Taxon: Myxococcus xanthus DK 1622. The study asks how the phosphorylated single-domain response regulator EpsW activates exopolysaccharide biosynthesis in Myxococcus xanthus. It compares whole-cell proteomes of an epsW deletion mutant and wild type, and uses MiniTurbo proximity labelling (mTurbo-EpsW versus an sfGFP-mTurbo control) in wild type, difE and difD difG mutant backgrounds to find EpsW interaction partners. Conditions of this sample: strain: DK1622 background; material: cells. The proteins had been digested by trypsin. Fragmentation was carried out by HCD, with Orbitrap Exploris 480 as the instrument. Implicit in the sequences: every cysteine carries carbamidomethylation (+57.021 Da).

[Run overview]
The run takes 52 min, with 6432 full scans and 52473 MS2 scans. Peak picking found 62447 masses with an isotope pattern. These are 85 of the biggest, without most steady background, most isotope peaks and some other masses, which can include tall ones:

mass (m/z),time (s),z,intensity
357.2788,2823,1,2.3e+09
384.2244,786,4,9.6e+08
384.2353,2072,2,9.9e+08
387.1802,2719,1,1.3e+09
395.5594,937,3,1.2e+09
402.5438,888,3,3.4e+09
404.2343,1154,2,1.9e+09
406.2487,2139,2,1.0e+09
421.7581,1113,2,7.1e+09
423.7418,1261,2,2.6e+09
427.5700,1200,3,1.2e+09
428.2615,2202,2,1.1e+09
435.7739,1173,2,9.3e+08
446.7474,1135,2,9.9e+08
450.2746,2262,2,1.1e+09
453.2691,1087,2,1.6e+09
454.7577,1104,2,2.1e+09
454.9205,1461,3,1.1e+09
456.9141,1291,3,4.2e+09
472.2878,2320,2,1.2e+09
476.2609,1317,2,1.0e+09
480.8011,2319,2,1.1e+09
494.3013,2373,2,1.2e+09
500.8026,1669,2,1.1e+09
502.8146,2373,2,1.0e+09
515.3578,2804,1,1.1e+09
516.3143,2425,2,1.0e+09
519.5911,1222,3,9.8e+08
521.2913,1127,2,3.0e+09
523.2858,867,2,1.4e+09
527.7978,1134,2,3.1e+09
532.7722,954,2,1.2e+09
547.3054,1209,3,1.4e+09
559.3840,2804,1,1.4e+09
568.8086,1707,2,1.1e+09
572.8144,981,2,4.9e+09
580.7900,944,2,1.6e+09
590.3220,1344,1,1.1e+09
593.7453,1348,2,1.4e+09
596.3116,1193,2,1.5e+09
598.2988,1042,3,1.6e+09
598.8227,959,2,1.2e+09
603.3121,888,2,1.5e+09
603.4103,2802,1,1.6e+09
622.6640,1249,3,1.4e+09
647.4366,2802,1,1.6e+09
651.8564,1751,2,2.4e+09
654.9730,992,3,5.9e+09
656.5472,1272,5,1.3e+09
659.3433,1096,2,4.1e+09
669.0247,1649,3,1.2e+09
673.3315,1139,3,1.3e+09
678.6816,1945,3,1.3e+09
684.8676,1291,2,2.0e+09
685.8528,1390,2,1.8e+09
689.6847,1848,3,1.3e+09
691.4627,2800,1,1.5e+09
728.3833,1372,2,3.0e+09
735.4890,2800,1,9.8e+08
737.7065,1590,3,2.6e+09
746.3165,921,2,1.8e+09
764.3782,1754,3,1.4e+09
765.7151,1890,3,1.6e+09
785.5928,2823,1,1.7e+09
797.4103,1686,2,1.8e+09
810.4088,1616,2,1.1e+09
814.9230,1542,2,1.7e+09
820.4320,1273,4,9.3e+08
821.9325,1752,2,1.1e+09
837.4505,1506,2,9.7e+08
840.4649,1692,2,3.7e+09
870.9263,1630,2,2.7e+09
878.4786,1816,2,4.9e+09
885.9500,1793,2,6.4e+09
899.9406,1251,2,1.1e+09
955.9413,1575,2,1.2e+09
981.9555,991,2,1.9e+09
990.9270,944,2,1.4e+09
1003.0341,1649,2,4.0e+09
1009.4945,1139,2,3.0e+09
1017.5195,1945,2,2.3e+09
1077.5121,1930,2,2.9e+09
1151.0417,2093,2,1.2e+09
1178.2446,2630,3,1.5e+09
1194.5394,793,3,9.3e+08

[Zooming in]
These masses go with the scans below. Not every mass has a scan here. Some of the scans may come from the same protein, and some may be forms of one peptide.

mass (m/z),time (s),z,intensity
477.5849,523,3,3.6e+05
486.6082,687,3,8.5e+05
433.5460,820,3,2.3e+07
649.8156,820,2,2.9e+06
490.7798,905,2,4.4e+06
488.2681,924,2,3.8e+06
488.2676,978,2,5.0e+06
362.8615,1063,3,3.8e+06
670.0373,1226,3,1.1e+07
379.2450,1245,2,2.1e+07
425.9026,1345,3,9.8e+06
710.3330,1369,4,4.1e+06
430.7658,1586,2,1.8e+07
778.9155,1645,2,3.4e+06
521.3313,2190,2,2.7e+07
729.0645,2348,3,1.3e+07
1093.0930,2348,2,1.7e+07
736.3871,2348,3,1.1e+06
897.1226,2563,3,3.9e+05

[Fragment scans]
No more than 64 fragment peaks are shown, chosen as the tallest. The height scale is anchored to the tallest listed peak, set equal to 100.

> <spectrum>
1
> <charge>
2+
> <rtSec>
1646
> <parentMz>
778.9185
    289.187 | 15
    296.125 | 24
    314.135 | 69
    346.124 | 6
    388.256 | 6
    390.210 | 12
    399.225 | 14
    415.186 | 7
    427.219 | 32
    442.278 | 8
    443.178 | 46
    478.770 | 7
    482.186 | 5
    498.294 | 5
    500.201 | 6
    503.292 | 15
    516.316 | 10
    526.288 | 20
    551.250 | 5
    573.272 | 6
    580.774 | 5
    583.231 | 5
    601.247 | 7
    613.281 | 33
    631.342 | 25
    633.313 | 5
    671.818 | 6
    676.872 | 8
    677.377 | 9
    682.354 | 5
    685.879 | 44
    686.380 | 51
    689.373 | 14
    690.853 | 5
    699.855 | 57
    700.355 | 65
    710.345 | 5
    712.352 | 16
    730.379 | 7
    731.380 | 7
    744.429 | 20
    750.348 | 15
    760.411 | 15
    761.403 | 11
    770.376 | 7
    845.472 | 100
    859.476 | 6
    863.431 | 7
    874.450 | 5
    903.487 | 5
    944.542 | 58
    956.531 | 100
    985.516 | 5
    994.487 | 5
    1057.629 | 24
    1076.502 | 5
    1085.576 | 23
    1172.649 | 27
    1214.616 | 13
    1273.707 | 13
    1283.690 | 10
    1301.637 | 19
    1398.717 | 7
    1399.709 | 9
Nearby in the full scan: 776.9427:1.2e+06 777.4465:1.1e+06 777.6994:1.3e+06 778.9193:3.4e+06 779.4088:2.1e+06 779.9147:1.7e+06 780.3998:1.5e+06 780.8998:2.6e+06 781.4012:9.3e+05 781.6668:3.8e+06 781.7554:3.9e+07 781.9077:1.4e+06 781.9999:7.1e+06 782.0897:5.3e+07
Interpreted peaks: y3 289.187 | y4 388.256 | y5 516.316 | y6 631.342 | y7 744.429 | y8 845.472 | y9 944.542 | y10 1057.629 | y11 1172.649 | y12 1273.707 | y13²⁺ 685.879 | b5 500.201 | b6 613.281 | b7 712.352 | y13-H2O²⁺ 676.872 | y13-NH3²⁺ 677.377 | b5-H2O 482.186 | internal DPT-H2O 296.125 | internal DPT 314.135 | internal PTDL 427.219 | internal PTDLV 526.288 | y13²⁺+i 686.380
ID: ADPTDLVTLDQVAAK (confidence 90%)

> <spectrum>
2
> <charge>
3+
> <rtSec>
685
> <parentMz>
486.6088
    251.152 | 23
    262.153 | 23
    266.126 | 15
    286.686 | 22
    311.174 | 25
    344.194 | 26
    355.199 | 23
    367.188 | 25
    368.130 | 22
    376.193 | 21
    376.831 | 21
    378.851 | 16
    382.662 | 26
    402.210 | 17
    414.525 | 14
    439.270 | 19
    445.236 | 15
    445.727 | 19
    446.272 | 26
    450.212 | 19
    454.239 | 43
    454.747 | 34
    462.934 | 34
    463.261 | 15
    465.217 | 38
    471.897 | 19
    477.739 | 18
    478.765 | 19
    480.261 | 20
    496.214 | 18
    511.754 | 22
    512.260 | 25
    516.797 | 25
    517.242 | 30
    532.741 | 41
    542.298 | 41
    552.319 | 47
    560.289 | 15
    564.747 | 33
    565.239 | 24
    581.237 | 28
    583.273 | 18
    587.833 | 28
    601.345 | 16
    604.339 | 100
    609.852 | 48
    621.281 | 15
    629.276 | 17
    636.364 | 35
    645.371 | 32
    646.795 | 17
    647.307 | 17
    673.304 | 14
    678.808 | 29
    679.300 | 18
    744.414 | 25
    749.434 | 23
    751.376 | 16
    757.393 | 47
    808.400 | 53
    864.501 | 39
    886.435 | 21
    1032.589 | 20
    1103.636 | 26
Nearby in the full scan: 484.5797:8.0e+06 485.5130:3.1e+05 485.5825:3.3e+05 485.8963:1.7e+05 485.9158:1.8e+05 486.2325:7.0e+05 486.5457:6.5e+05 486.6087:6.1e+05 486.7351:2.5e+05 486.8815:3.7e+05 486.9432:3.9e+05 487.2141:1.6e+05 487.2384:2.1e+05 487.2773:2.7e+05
Interpreted peaks: nothing assigned
ID: no confident match

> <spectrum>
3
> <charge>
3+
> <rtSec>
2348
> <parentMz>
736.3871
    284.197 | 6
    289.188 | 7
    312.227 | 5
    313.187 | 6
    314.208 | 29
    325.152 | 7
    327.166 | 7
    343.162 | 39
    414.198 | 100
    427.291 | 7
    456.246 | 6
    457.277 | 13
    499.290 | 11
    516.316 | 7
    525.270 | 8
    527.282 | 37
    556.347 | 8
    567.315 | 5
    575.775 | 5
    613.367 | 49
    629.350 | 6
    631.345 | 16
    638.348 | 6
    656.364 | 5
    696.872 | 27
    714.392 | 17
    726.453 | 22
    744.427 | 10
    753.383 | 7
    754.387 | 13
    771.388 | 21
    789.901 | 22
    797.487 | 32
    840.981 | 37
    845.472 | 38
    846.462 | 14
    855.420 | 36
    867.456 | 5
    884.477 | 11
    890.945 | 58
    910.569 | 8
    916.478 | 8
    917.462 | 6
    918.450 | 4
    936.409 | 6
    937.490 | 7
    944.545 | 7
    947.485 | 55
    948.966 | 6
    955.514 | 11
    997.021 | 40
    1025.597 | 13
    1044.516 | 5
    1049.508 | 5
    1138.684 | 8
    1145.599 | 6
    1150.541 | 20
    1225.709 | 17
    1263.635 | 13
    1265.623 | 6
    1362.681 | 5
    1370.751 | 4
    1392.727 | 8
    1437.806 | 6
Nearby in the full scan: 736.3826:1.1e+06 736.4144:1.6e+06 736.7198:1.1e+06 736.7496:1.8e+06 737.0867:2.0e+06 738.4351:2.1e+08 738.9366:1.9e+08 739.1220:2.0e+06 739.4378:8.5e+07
Compared with scan 1, this peptide measures about 650.32 Da heavier. Shared peaks include scan 1's y3, y5, y6, y7, y8 and y9. Shifted by that mass: that scan's b5 to 1150.541 (b11 here), b7 to 1362.681 (b13 here).
Interpreted peaks: y3 289.188 | y5 516.316 | y6 631.345 | y7 744.427 | y8 845.472 | y9 944.545 | y13 1392.727 | y13²⁺ 696.872 | y14²⁺ 754.387 | y15²⁺ 789.901 | y16²⁺ 855.420 | y17²⁺ 890.945 | y18²⁺ 947.485 | y19²⁺ 997.021 | b3 314.208 | b4 427.291 | b11 1150.541 | b12 1263.635 | b13 1362.681 | y5-NH3 499.290 | internal VLA 284.197 | internal DQV 343.162 | internal DQVA 414.198 | internal LDQV 456.246
ID: TLVLAMADPTDLVTLDQVAAK plus a sodium ion in place of a proton (+21.982 Da), site not determined (confidence 90%)

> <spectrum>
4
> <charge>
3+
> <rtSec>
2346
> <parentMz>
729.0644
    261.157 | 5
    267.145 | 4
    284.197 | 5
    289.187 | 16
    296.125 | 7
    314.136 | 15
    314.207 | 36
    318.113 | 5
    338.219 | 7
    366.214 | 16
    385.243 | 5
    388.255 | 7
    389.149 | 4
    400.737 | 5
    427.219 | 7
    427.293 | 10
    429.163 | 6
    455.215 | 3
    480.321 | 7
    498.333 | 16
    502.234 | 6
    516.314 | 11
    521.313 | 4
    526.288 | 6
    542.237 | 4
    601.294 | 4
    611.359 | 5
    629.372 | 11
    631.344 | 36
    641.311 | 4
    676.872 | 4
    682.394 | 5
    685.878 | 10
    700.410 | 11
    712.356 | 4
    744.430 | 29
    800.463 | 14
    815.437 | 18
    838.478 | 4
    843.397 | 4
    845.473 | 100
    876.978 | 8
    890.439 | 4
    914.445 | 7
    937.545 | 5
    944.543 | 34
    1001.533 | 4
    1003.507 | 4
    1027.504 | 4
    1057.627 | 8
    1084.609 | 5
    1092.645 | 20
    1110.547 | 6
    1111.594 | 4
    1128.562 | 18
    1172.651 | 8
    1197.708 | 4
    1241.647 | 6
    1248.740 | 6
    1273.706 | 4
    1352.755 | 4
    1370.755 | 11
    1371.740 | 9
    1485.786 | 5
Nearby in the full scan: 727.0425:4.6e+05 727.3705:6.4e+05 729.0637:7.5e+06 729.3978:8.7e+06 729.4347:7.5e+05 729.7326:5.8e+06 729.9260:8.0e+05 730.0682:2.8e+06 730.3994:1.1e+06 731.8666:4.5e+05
Against scan 3, the neutral mass is about 21.97 Da lighter. Recurring here: scan 3's b3, b4, y3, y5, y6, y7, y8 and y9. Moved by the same mass, divided by the ion's charge: that scan's b11 to 1128.562, b12 to 1241.647, y13 to 1370.755, y13²⁺ to 685.878.
Interpreted peaks: y3 289.187 | y4 388.255 | y5 516.314 | y6 631.344 | y7 744.430 | y8 845.473 | y9 944.543 | y10 1057.627 | y11 1172.651 | y12 1273.706 | y13 1370.755 | y13²⁺ 685.878 | y14 1485.786 | b3 314.207 | b4 427.293 | b5 498.333 | b6 629.372 | b7 700.410 | b8 815.437 | b11 1128.562 | b12 1241.647 | y13-H2O 1352.755 | y13-H2O²⁺ 676.872 | b5-H2O 480.321 | b6-H2O 611.359 | b7-H2O 682.394 | b11-H2O 1110.547 | internal VLA 284.197 | internal DPT-H2O 296.125 | internal DPT 314.136 | internal MAD 318.113 | internal AMAD 389.149 | internal PTDL 427.219 | internal DPTD 429.163 | internal PTDLV 526.288
ID: TLVLAMADPTDLVTLDQVAAK (confidence 99%)

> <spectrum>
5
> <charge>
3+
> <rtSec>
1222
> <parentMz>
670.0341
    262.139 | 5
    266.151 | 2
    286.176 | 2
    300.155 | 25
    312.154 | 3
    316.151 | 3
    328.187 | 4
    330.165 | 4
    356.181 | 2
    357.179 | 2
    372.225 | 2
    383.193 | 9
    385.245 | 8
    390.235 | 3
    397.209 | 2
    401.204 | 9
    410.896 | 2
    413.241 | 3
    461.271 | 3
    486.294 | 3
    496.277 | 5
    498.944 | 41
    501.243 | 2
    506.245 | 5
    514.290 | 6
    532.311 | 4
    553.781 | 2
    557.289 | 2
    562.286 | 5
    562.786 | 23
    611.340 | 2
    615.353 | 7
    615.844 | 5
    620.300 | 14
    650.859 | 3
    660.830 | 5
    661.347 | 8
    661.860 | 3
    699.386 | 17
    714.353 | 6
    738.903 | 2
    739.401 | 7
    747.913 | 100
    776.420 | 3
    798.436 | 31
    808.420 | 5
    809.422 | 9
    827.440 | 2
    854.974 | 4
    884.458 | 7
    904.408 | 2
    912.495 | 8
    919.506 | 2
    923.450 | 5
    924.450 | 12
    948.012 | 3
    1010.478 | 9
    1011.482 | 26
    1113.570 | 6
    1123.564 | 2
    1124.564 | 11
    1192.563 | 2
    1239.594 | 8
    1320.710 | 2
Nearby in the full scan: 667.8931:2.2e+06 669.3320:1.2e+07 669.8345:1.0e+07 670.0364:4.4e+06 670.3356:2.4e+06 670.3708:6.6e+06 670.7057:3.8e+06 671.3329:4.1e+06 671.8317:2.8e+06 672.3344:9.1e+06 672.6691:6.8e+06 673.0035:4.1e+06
Interpreted peaks: y8 919.506 | y13²⁺ 650.859 | y14²⁺ 699.386 | y15²⁺ 747.913 | y16²⁺ 798.436 | y17²⁺ 854.974 | y18²⁺ 912.495 | y19²⁺ 948.012 | b3 300.155 | b4 413.241 | b5 514.290 | b6 611.340 | y15-H2O²⁺ 738.903 | y15-NH3²⁺ 739.401 | b5-H2O 496.277 | a4 385.245 | a5 486.294 | internal PPA 266.151 | internal DIT-H2O 312.154 | internal DIT 330.165 | internal ADIT 401.204
ID: IADITPPAPAAAPPPRAPER (confidence 90%)
Apparently also in the isolation window: VDLSDFEAAKDK (2+), giving y2 262.139 | b3 328.187 | y3 390.235 | y4 461.271 | y5 532.311 | y6 661.347 | y7 808.420 | y8 923.450 | y9 1010.478 | y10 1123.564

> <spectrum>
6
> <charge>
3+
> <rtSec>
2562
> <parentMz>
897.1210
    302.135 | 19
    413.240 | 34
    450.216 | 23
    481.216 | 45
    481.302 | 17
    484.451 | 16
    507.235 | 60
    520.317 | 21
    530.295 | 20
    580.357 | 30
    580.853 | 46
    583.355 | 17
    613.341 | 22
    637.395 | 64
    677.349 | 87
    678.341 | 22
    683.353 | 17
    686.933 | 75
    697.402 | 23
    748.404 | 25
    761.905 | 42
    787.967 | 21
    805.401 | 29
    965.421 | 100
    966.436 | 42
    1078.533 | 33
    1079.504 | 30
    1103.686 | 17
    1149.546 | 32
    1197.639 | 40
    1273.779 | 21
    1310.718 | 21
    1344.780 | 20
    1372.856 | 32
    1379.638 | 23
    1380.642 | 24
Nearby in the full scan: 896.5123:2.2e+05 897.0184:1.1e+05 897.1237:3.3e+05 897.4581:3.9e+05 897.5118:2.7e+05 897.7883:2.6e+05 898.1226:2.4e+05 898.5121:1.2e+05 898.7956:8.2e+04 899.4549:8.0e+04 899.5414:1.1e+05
Interpreted peaks: y3 450.216 | y4 507.235 | y6 677.349 | y7 805.401 | y8 965.421 | y9 1078.533 | y10 1149.546 | y12 1379.638 | b4 413.240 | b6 583.355 | b12 1197.639 | b13 1310.718 | y6-CH4SO 613.341 | internal TEA 302.135 | y12+i 1380.642
ID: IIADLGLATDDVITEAICQGLGM[+15.9949]QR (confidence 90%)

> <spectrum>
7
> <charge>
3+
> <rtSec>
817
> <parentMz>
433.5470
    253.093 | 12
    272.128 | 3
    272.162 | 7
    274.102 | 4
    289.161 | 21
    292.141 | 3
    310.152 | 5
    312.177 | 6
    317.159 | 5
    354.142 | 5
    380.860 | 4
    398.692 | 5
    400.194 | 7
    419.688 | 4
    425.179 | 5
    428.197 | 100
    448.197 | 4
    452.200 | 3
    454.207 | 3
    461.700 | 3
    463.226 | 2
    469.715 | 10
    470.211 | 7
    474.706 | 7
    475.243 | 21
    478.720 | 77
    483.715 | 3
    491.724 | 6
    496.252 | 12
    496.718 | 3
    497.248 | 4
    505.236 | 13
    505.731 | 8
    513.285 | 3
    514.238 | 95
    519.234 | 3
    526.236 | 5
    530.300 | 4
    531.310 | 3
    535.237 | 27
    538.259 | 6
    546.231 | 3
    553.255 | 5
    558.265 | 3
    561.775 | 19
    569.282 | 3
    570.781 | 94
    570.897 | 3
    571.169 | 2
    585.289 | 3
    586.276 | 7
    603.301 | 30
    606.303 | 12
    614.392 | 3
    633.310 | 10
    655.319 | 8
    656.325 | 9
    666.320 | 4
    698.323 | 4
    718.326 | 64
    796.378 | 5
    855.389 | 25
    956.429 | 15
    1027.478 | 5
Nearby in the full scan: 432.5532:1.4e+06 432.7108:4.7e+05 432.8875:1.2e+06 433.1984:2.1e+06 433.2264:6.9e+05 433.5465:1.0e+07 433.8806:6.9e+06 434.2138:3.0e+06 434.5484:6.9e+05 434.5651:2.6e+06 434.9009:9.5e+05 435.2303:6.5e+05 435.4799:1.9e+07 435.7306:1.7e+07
Interpreted peaks: y3 289.161 | y4 475.243 | y5 603.301 | y6 718.326 | y7 855.389 | y7²⁺ 428.197 | y8 956.429 | y8²⁺ 478.720 | y9 1027.478 | y9²⁺ 514.238 | y10²⁺ 570.781 | y11²⁺ 606.303 | b3 272.162 | b9²⁺ 505.731 | y5-NH3 586.276 | y7-NH3²⁺ 419.688 | y8-H2O²⁺ 469.715 | y8-NH3²⁺ 470.211 | y9-H2O²⁺ 505.236 | y10-H2O²⁺ 561.775 | internal HD 253.093 | internal ATH-H2O 292.141 | internal ATH 310.152 | internal THD 354.142 | internal ATHD 425.179
ID: SALATHDQWGGR (confidence 99%)

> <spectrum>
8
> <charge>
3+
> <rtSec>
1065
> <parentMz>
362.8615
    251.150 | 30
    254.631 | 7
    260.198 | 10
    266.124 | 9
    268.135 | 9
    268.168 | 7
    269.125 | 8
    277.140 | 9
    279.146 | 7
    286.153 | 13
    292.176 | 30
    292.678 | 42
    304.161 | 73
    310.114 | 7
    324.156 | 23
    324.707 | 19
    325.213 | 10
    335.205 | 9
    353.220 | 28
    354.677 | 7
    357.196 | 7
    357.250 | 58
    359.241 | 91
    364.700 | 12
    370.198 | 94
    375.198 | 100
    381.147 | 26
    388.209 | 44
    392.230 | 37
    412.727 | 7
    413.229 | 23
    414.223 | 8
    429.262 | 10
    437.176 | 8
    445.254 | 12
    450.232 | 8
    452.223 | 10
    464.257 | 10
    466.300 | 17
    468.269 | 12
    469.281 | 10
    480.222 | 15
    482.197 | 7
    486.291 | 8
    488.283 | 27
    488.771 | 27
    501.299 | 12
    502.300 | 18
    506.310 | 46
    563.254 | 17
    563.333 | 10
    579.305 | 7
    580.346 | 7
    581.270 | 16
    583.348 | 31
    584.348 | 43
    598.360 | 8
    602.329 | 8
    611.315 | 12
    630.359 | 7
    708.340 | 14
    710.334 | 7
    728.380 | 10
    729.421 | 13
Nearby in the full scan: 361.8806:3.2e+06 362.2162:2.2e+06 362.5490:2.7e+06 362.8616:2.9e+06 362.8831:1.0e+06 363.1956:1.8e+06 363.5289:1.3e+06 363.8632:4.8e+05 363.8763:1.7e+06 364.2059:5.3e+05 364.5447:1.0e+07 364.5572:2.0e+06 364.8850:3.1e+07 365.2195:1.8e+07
Interpreted peaks: y3 359.241 | y4 506.310 | b3 266.124 | b4 381.147 | b5 480.222 | b6 581.270 | b6-H2O 563.254 | b7-H2O 710.334 | a5 452.223
ID: AGHDVTFLAR (confidence 99%)
Apparently also in the isolation window: HIHLPEPIK (3+), giving b2 251.150 | y2 260.198 | y3 357.250 | b3 388.209 | y4 486.291 | y5 583.348

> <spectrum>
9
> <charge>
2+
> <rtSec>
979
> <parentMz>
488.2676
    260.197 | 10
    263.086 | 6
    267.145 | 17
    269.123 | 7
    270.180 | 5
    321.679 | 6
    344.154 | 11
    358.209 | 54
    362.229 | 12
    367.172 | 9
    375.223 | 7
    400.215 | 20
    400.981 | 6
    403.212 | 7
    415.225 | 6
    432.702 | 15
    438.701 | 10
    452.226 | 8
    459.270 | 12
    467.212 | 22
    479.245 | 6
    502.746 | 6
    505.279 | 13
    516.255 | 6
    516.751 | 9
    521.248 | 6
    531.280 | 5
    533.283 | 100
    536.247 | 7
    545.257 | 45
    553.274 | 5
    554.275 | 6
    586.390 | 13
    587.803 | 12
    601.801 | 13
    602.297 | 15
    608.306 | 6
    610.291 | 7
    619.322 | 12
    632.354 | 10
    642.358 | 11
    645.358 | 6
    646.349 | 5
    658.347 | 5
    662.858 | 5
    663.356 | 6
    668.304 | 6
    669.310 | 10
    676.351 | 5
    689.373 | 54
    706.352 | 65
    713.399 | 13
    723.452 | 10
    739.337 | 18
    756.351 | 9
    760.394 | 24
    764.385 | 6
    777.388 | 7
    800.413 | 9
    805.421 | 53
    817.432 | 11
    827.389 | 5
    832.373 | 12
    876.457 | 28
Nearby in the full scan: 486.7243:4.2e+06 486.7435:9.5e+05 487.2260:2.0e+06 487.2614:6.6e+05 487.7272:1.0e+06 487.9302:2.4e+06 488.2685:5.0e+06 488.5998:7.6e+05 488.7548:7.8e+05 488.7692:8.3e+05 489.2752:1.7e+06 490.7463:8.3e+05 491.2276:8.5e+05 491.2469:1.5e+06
Interpreted peaks: y5 531.280 | y7 777.388 | y8 876.457 | y3-NH3 344.154 | y7-CH4SO 713.399
ID: VVVM[+15.9949]VAGER (confidence 70%)

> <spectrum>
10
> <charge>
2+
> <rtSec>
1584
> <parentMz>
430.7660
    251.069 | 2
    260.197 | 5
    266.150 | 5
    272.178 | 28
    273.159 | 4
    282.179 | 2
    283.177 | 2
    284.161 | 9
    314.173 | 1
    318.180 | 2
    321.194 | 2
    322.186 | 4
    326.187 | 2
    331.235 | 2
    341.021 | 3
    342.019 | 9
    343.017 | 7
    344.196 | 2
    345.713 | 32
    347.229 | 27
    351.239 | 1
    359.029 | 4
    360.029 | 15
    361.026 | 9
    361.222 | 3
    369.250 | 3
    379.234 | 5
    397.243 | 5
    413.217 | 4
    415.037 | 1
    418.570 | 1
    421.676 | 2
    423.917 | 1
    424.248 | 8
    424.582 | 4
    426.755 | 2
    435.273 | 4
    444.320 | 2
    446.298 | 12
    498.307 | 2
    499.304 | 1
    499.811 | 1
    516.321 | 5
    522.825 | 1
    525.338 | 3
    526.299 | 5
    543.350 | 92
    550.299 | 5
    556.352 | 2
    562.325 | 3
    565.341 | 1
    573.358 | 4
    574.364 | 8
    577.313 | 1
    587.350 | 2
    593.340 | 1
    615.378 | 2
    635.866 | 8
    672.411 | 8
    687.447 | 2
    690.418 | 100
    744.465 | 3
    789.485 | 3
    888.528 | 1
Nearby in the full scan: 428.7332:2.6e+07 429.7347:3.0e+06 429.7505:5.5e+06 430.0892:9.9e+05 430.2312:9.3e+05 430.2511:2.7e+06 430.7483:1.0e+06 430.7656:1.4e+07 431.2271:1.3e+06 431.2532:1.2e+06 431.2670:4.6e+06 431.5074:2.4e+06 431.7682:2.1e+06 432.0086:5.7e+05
Interpreted peaks: y2 260.197 | y3 347.229 | y4 446.298 | y5 543.350 | y5²⁺ 272.178 | y6 690.418 | y6²⁺ 345.713 | y7 789.485 | b3 318.180 | y5-H2O 525.338 | y6-H2O 672.411 | internal PVS-H2O 266.150 | internal PVS 284.161 | internal VFP 344.196 | internal PVSL 397.243
ID: AVFPVSLK (confidence 99%)

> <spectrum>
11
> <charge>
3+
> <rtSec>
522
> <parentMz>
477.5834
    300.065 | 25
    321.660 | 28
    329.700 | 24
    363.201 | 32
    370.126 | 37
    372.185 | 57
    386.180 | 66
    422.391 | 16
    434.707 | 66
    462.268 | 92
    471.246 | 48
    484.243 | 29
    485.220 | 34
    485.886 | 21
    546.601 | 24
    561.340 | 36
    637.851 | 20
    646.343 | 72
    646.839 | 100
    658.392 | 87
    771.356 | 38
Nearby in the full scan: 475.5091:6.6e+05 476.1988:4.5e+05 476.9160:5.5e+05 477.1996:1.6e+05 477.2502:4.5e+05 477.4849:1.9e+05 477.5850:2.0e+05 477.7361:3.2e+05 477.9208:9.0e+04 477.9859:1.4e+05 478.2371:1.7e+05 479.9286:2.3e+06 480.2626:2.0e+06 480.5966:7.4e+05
Interpreted peaks: y3 363.201 | y4 462.268 | y5 561.340 | y6 658.392 | y6²⁺ 329.700 | y11²⁺ 646.343 | b5²⁺ 321.660 | b6 771.356 | b6²⁺ 386.180 | b7²⁺ 434.707 | b8²⁺ 484.243 | parent-NH3³⁺ 471.246 | y11²⁺+i 646.839
ID: HYRGQEPVVSTR at M+2 (confidence 99%)

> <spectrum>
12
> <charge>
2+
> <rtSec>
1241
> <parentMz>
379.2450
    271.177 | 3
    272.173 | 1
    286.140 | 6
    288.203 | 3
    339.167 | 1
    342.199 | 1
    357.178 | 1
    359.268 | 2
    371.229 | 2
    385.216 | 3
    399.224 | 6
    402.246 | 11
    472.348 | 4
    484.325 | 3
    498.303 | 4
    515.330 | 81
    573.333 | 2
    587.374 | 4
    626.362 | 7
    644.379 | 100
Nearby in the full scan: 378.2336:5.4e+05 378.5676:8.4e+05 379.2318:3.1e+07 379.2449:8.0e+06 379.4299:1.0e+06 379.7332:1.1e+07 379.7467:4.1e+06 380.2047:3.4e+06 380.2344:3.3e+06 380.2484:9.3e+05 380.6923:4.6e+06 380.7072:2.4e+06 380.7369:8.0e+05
Interpreted peaks: y3 359.268 | y4 472.348 | y5 587.374 | b3 286.140 | b4 399.224 | a4 371.229
ID: IGDILVK (confidence 90%)

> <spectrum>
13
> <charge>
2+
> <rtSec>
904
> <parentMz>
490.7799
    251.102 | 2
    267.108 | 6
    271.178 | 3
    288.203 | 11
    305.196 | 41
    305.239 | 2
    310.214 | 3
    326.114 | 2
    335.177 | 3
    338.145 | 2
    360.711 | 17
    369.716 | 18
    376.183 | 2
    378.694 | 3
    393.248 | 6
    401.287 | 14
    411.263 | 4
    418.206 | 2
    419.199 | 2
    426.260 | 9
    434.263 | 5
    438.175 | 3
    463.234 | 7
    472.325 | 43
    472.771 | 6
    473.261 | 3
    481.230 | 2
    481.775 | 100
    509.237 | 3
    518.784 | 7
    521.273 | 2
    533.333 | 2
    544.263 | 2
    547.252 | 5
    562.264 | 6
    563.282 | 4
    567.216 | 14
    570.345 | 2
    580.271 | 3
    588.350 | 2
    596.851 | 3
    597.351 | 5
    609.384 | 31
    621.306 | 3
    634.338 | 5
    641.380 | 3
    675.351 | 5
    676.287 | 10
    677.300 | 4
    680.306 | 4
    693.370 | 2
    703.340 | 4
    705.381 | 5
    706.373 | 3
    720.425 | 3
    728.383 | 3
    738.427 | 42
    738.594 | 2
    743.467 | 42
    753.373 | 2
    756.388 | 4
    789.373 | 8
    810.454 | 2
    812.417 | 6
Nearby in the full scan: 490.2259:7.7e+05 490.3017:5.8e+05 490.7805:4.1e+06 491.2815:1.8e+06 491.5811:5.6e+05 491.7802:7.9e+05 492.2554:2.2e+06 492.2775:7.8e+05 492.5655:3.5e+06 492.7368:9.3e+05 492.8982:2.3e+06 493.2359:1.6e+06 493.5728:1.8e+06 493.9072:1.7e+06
Interpreted peaks: y2 288.203 | y3 401.287 | y4 472.325 | y5 609.384 | y5²⁺ 305.196 | y6 738.427 | y6²⁺ 369.716 | y7²⁺ 426.260 | b4 509.237 | b5 580.271 | y2-NH3 271.178 | y6-H2O²⁺ 360.711 | b5-H2O 562.264 | b6-H2O 675.351 | parent-H2O²⁺ 481.775 | internal EH 267.108 | internal EHA 338.145
ID: EIEHAILR (confidence 99%)

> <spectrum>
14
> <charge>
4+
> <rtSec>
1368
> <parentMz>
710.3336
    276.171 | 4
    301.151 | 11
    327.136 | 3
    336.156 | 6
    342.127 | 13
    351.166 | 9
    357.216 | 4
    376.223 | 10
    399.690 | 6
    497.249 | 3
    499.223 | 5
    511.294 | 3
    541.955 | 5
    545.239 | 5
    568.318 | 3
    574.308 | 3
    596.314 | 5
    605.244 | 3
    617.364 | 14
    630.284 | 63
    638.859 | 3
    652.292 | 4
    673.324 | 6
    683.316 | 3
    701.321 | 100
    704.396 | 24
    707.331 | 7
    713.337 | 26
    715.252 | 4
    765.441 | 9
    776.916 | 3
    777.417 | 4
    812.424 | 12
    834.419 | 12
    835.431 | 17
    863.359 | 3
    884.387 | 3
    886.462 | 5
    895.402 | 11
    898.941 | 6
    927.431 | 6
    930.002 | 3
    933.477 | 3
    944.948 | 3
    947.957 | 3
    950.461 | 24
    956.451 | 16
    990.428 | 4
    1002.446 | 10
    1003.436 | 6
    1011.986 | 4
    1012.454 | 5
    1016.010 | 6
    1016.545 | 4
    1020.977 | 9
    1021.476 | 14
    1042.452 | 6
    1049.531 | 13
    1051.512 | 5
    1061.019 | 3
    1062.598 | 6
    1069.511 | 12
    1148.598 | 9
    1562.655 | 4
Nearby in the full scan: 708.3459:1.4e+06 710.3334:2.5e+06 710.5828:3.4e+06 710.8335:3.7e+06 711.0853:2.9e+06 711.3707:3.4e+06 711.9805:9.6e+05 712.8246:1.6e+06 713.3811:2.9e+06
Interpreted peaks: y6 617.364 | y7 704.396 | y8 835.431 | y9 950.461 | y10 1049.531 | y11 1148.598 | y12²⁺ 638.859 | y14²⁺ 776.916 | y15²⁺ 834.419 | y16²⁺ 898.941 | y17²⁺ 956.451 | y18²⁺ 1020.977 | y19²⁺ 1069.511 | y19³⁺ 713.337 | b6 630.284 | b7 701.321 | b7²⁺ 351.166 | b8²⁺ 399.690 | b9 927.431 | b10 1042.452 | b16²⁺ 895.402 | b18²⁺ 1002.446 | y18-H2O²⁺ 1011.986 | y18-NH3²⁺ 1012.454 | b5-H2O 497.249 | b7-H2O 683.316 | a7 673.324 | internal FK 276.171 | internal PED 342.127 | y14²⁺+i 777.417 | y18²⁺+i 1021.476
ID: RPSSSDAPEDEDEFKVVDMSGNTVVK (confidence 99%)

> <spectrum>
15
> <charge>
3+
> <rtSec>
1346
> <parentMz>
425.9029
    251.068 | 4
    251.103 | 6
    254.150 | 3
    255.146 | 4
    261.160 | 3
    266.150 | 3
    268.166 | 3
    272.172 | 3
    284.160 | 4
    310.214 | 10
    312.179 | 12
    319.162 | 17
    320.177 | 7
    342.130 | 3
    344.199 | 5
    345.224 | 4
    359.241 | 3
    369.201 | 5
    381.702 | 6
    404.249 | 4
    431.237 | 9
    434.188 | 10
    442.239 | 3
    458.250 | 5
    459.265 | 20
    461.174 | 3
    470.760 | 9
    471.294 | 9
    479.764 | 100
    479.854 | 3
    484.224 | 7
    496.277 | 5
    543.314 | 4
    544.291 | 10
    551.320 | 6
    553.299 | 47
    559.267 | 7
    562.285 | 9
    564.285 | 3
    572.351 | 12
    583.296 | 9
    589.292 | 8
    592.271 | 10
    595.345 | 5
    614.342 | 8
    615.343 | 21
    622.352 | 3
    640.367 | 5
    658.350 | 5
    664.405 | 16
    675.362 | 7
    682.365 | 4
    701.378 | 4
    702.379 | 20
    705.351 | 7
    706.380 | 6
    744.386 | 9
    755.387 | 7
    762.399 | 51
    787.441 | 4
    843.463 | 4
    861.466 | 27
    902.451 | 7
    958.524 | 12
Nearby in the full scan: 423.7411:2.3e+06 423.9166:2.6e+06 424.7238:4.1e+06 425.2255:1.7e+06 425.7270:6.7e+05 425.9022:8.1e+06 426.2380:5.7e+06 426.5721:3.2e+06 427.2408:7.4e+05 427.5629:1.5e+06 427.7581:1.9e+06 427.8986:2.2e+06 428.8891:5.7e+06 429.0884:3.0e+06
Compared with scan 10, the neutral mass is about 415.17 Da heavier. Moved by the same mass, divided by the ion's charge: that scan's y2 to 675.362 (y6 here), y3 to 762.399 (y7 here), y4 to 861.466 (y8 here), y5 to 958.524 (y9 here), y5²⁺ to 479.764 (y9²⁺ here).
Interpreted peaks: y3 319.162 | y4 434.188 | y5 562.285 | y6 675.362 | y7 762.399 | y7²⁺ 381.702 | y8 861.466 | y8²⁺ 431.237 | y9 958.524 | y9²⁺ 479.764 | y9³⁺ 320.177 | y10²⁺ 553.299 | y10³⁺ 369.201 | y7-H2O 744.386 | y8-H2O 843.463 | y10-H2O²⁺ 544.291 | b9-NH3²⁺ 470.760 | internal PVS-H2O 266.150 | internal PVS 284.160 | internal VFP 344.199 | internal PVSLKD 640.367
ID: AVFPVSLKDN[+0.9840]GK (confidence 95%)

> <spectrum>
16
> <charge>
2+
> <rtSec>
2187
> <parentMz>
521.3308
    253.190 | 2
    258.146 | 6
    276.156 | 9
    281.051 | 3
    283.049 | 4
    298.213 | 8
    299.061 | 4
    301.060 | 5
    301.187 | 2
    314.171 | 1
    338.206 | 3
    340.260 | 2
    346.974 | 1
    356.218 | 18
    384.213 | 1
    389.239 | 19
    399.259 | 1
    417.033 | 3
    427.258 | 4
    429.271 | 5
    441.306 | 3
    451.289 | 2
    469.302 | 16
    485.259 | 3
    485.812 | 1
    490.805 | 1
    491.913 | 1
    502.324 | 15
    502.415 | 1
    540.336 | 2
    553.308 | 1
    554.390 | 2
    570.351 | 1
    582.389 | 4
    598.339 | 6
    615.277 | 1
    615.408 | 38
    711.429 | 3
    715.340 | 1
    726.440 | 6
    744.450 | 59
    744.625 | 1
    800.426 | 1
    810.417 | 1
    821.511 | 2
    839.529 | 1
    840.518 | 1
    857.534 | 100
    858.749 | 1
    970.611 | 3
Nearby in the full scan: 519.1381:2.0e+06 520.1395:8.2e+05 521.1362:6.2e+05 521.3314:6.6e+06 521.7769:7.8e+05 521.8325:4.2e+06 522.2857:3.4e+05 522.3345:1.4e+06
Interpreted peaks: y2 276.156 | y3 389.239 | y4 502.324 | y5 615.408 | y6 744.450 | y7 857.534 | y7²⁺ 429.271 | y8 970.611 | y8²⁺ 485.812 | b3 298.213 | b4 427.258 | b5 540.336 | y2-H2O 258.146 | y6-H2O 726.440 | y7-H2O 839.529 | a4 399.259 | internal LLE-H2O 338.206 | internal LLL 340.260 | internal LLE 356.218 | internal LLEL 469.302
ID: ALLELLLEK (confidence 99%)

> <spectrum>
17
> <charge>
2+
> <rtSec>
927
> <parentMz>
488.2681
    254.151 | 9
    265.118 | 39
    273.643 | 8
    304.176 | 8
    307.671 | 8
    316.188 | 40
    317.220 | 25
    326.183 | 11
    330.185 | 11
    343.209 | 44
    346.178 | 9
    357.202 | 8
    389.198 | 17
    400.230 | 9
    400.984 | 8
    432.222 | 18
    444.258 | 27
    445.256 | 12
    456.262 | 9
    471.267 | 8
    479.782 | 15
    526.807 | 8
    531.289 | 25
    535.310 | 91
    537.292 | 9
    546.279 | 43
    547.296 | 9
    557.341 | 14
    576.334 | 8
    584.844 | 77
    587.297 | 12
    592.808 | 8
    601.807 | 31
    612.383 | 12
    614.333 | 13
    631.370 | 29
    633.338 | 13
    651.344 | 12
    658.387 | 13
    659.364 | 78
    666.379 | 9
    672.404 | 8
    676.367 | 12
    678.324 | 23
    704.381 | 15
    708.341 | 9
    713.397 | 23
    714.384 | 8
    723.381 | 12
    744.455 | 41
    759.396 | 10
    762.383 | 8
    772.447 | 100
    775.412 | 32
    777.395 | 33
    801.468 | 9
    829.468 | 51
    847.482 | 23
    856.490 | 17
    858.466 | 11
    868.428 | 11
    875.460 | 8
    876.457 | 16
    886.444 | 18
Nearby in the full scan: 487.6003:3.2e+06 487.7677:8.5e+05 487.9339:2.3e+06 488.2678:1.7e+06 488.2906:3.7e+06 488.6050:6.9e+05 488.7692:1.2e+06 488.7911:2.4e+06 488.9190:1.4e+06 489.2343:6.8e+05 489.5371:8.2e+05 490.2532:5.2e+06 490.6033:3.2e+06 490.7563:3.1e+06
Interpreted peaks: y4 432.222 | y5 531.289 | y6 678.324 | y7 777.395 | y7²⁺ 389.198 | y8 876.457 | b4 445.256 | y7-CH4SO 713.397 | y7-H2O 759.396 | y7-CH4SO²⁺ 357.202 | y8-H2O 858.466
ID: VVVM[+15.9949]VAGER (confidence 90%)

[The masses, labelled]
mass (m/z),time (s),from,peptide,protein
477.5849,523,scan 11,HYRGQEPVVSTR at M+2,"General secretory system II protein E, N-terminal domain protein (Q1DDC3)"
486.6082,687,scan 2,unknown,-
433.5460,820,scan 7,SALATHDQWGGR,"General secretory system II protein E, N-terminal domain protein (Q1DDC3)"
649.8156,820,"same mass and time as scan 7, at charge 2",SALATHDQWGGR,"General secretory system II protein E, N-terminal domain protein (Q1DDC3)"
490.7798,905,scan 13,EIEHAILR,"General secretory system II protein E, N-terminal domain protein (Q1DDC3)"
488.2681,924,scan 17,VVVM[+15.9949]VAGER,"General secretory system II protein E, N-terminal domain protein (Q1DDC3)"
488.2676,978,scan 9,VVVM[+15.9949]VAGER (uncertain),"General secretory system II protein E, N-terminal domain protein (Q1DDC3), if the peptide is right"
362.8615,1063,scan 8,AGHDVTFLAR,panE
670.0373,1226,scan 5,IADITPPAPAAAPPPRAPER,"General secretory system II protein E, N-terminal domain protein (Q1DDC3)"
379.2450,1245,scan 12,IGDILVK,"General secretory system II protein E, N-terminal domain protein (Q1DDC3)"
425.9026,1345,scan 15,AVFPVSLKDN[+0.9840]GK,"General secretory system II protein E, N-terminal domain protein (Q1DDC3)"
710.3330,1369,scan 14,RPSSSDAPEDEDEFKVVDMSGNTVVK,"General secretory system II protein E, N-terminal domain protein (Q1DDC3)"
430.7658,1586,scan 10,AVFPVSLK,"General secretory system II protein E, N-terminal domain protein (Q1DDC3)"
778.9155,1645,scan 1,ADPTDLVTLDQVAAK,"General secretory system II protein E, N-terminal domain protein (Q1DDC3)"
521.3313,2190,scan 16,ALLELLLEK,"General secretory system II protein E, N-terminal domain protein (Q1DDC3)"
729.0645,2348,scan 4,TLVLAMADPTDLVTLDQVAAK,"General secretory system II protein E, N-terminal domain protein (Q1DDC3)"
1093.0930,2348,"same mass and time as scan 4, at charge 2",TLVLAMADPTDLVTLDQVAAK,"General secretory system II protein E, N-terminal domain protein (Q1DDC3)"
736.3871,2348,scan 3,TLVLAMADPTDLVTLDQVAAK + a sodium ion in place of a proton (+21.982 Da) (site open),"General secretory system II protein E, N-terminal domain protein (Q1DDC3)"
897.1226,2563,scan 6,IIADLGLATDDVITEAICQGLGM[+15.9949]QR,"General secretory system II protein E, N-terminal domain protein (Q1DDC3)"

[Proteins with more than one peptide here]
- Scans 1, 3, 4, 5, 6, 7, 10, 11, 12, 13, 14, 15, 16 and 17: 13 peptides of General secretory system II protein E, N-terminal domain protein (MXAN_1090, Q1DDC3). These scans cover residues 9-15, 26-37, 41-65, 90-122, 127-155, 161-186, 188-207 and 258-266 of its 280 residues. Scan 9 may belong here too.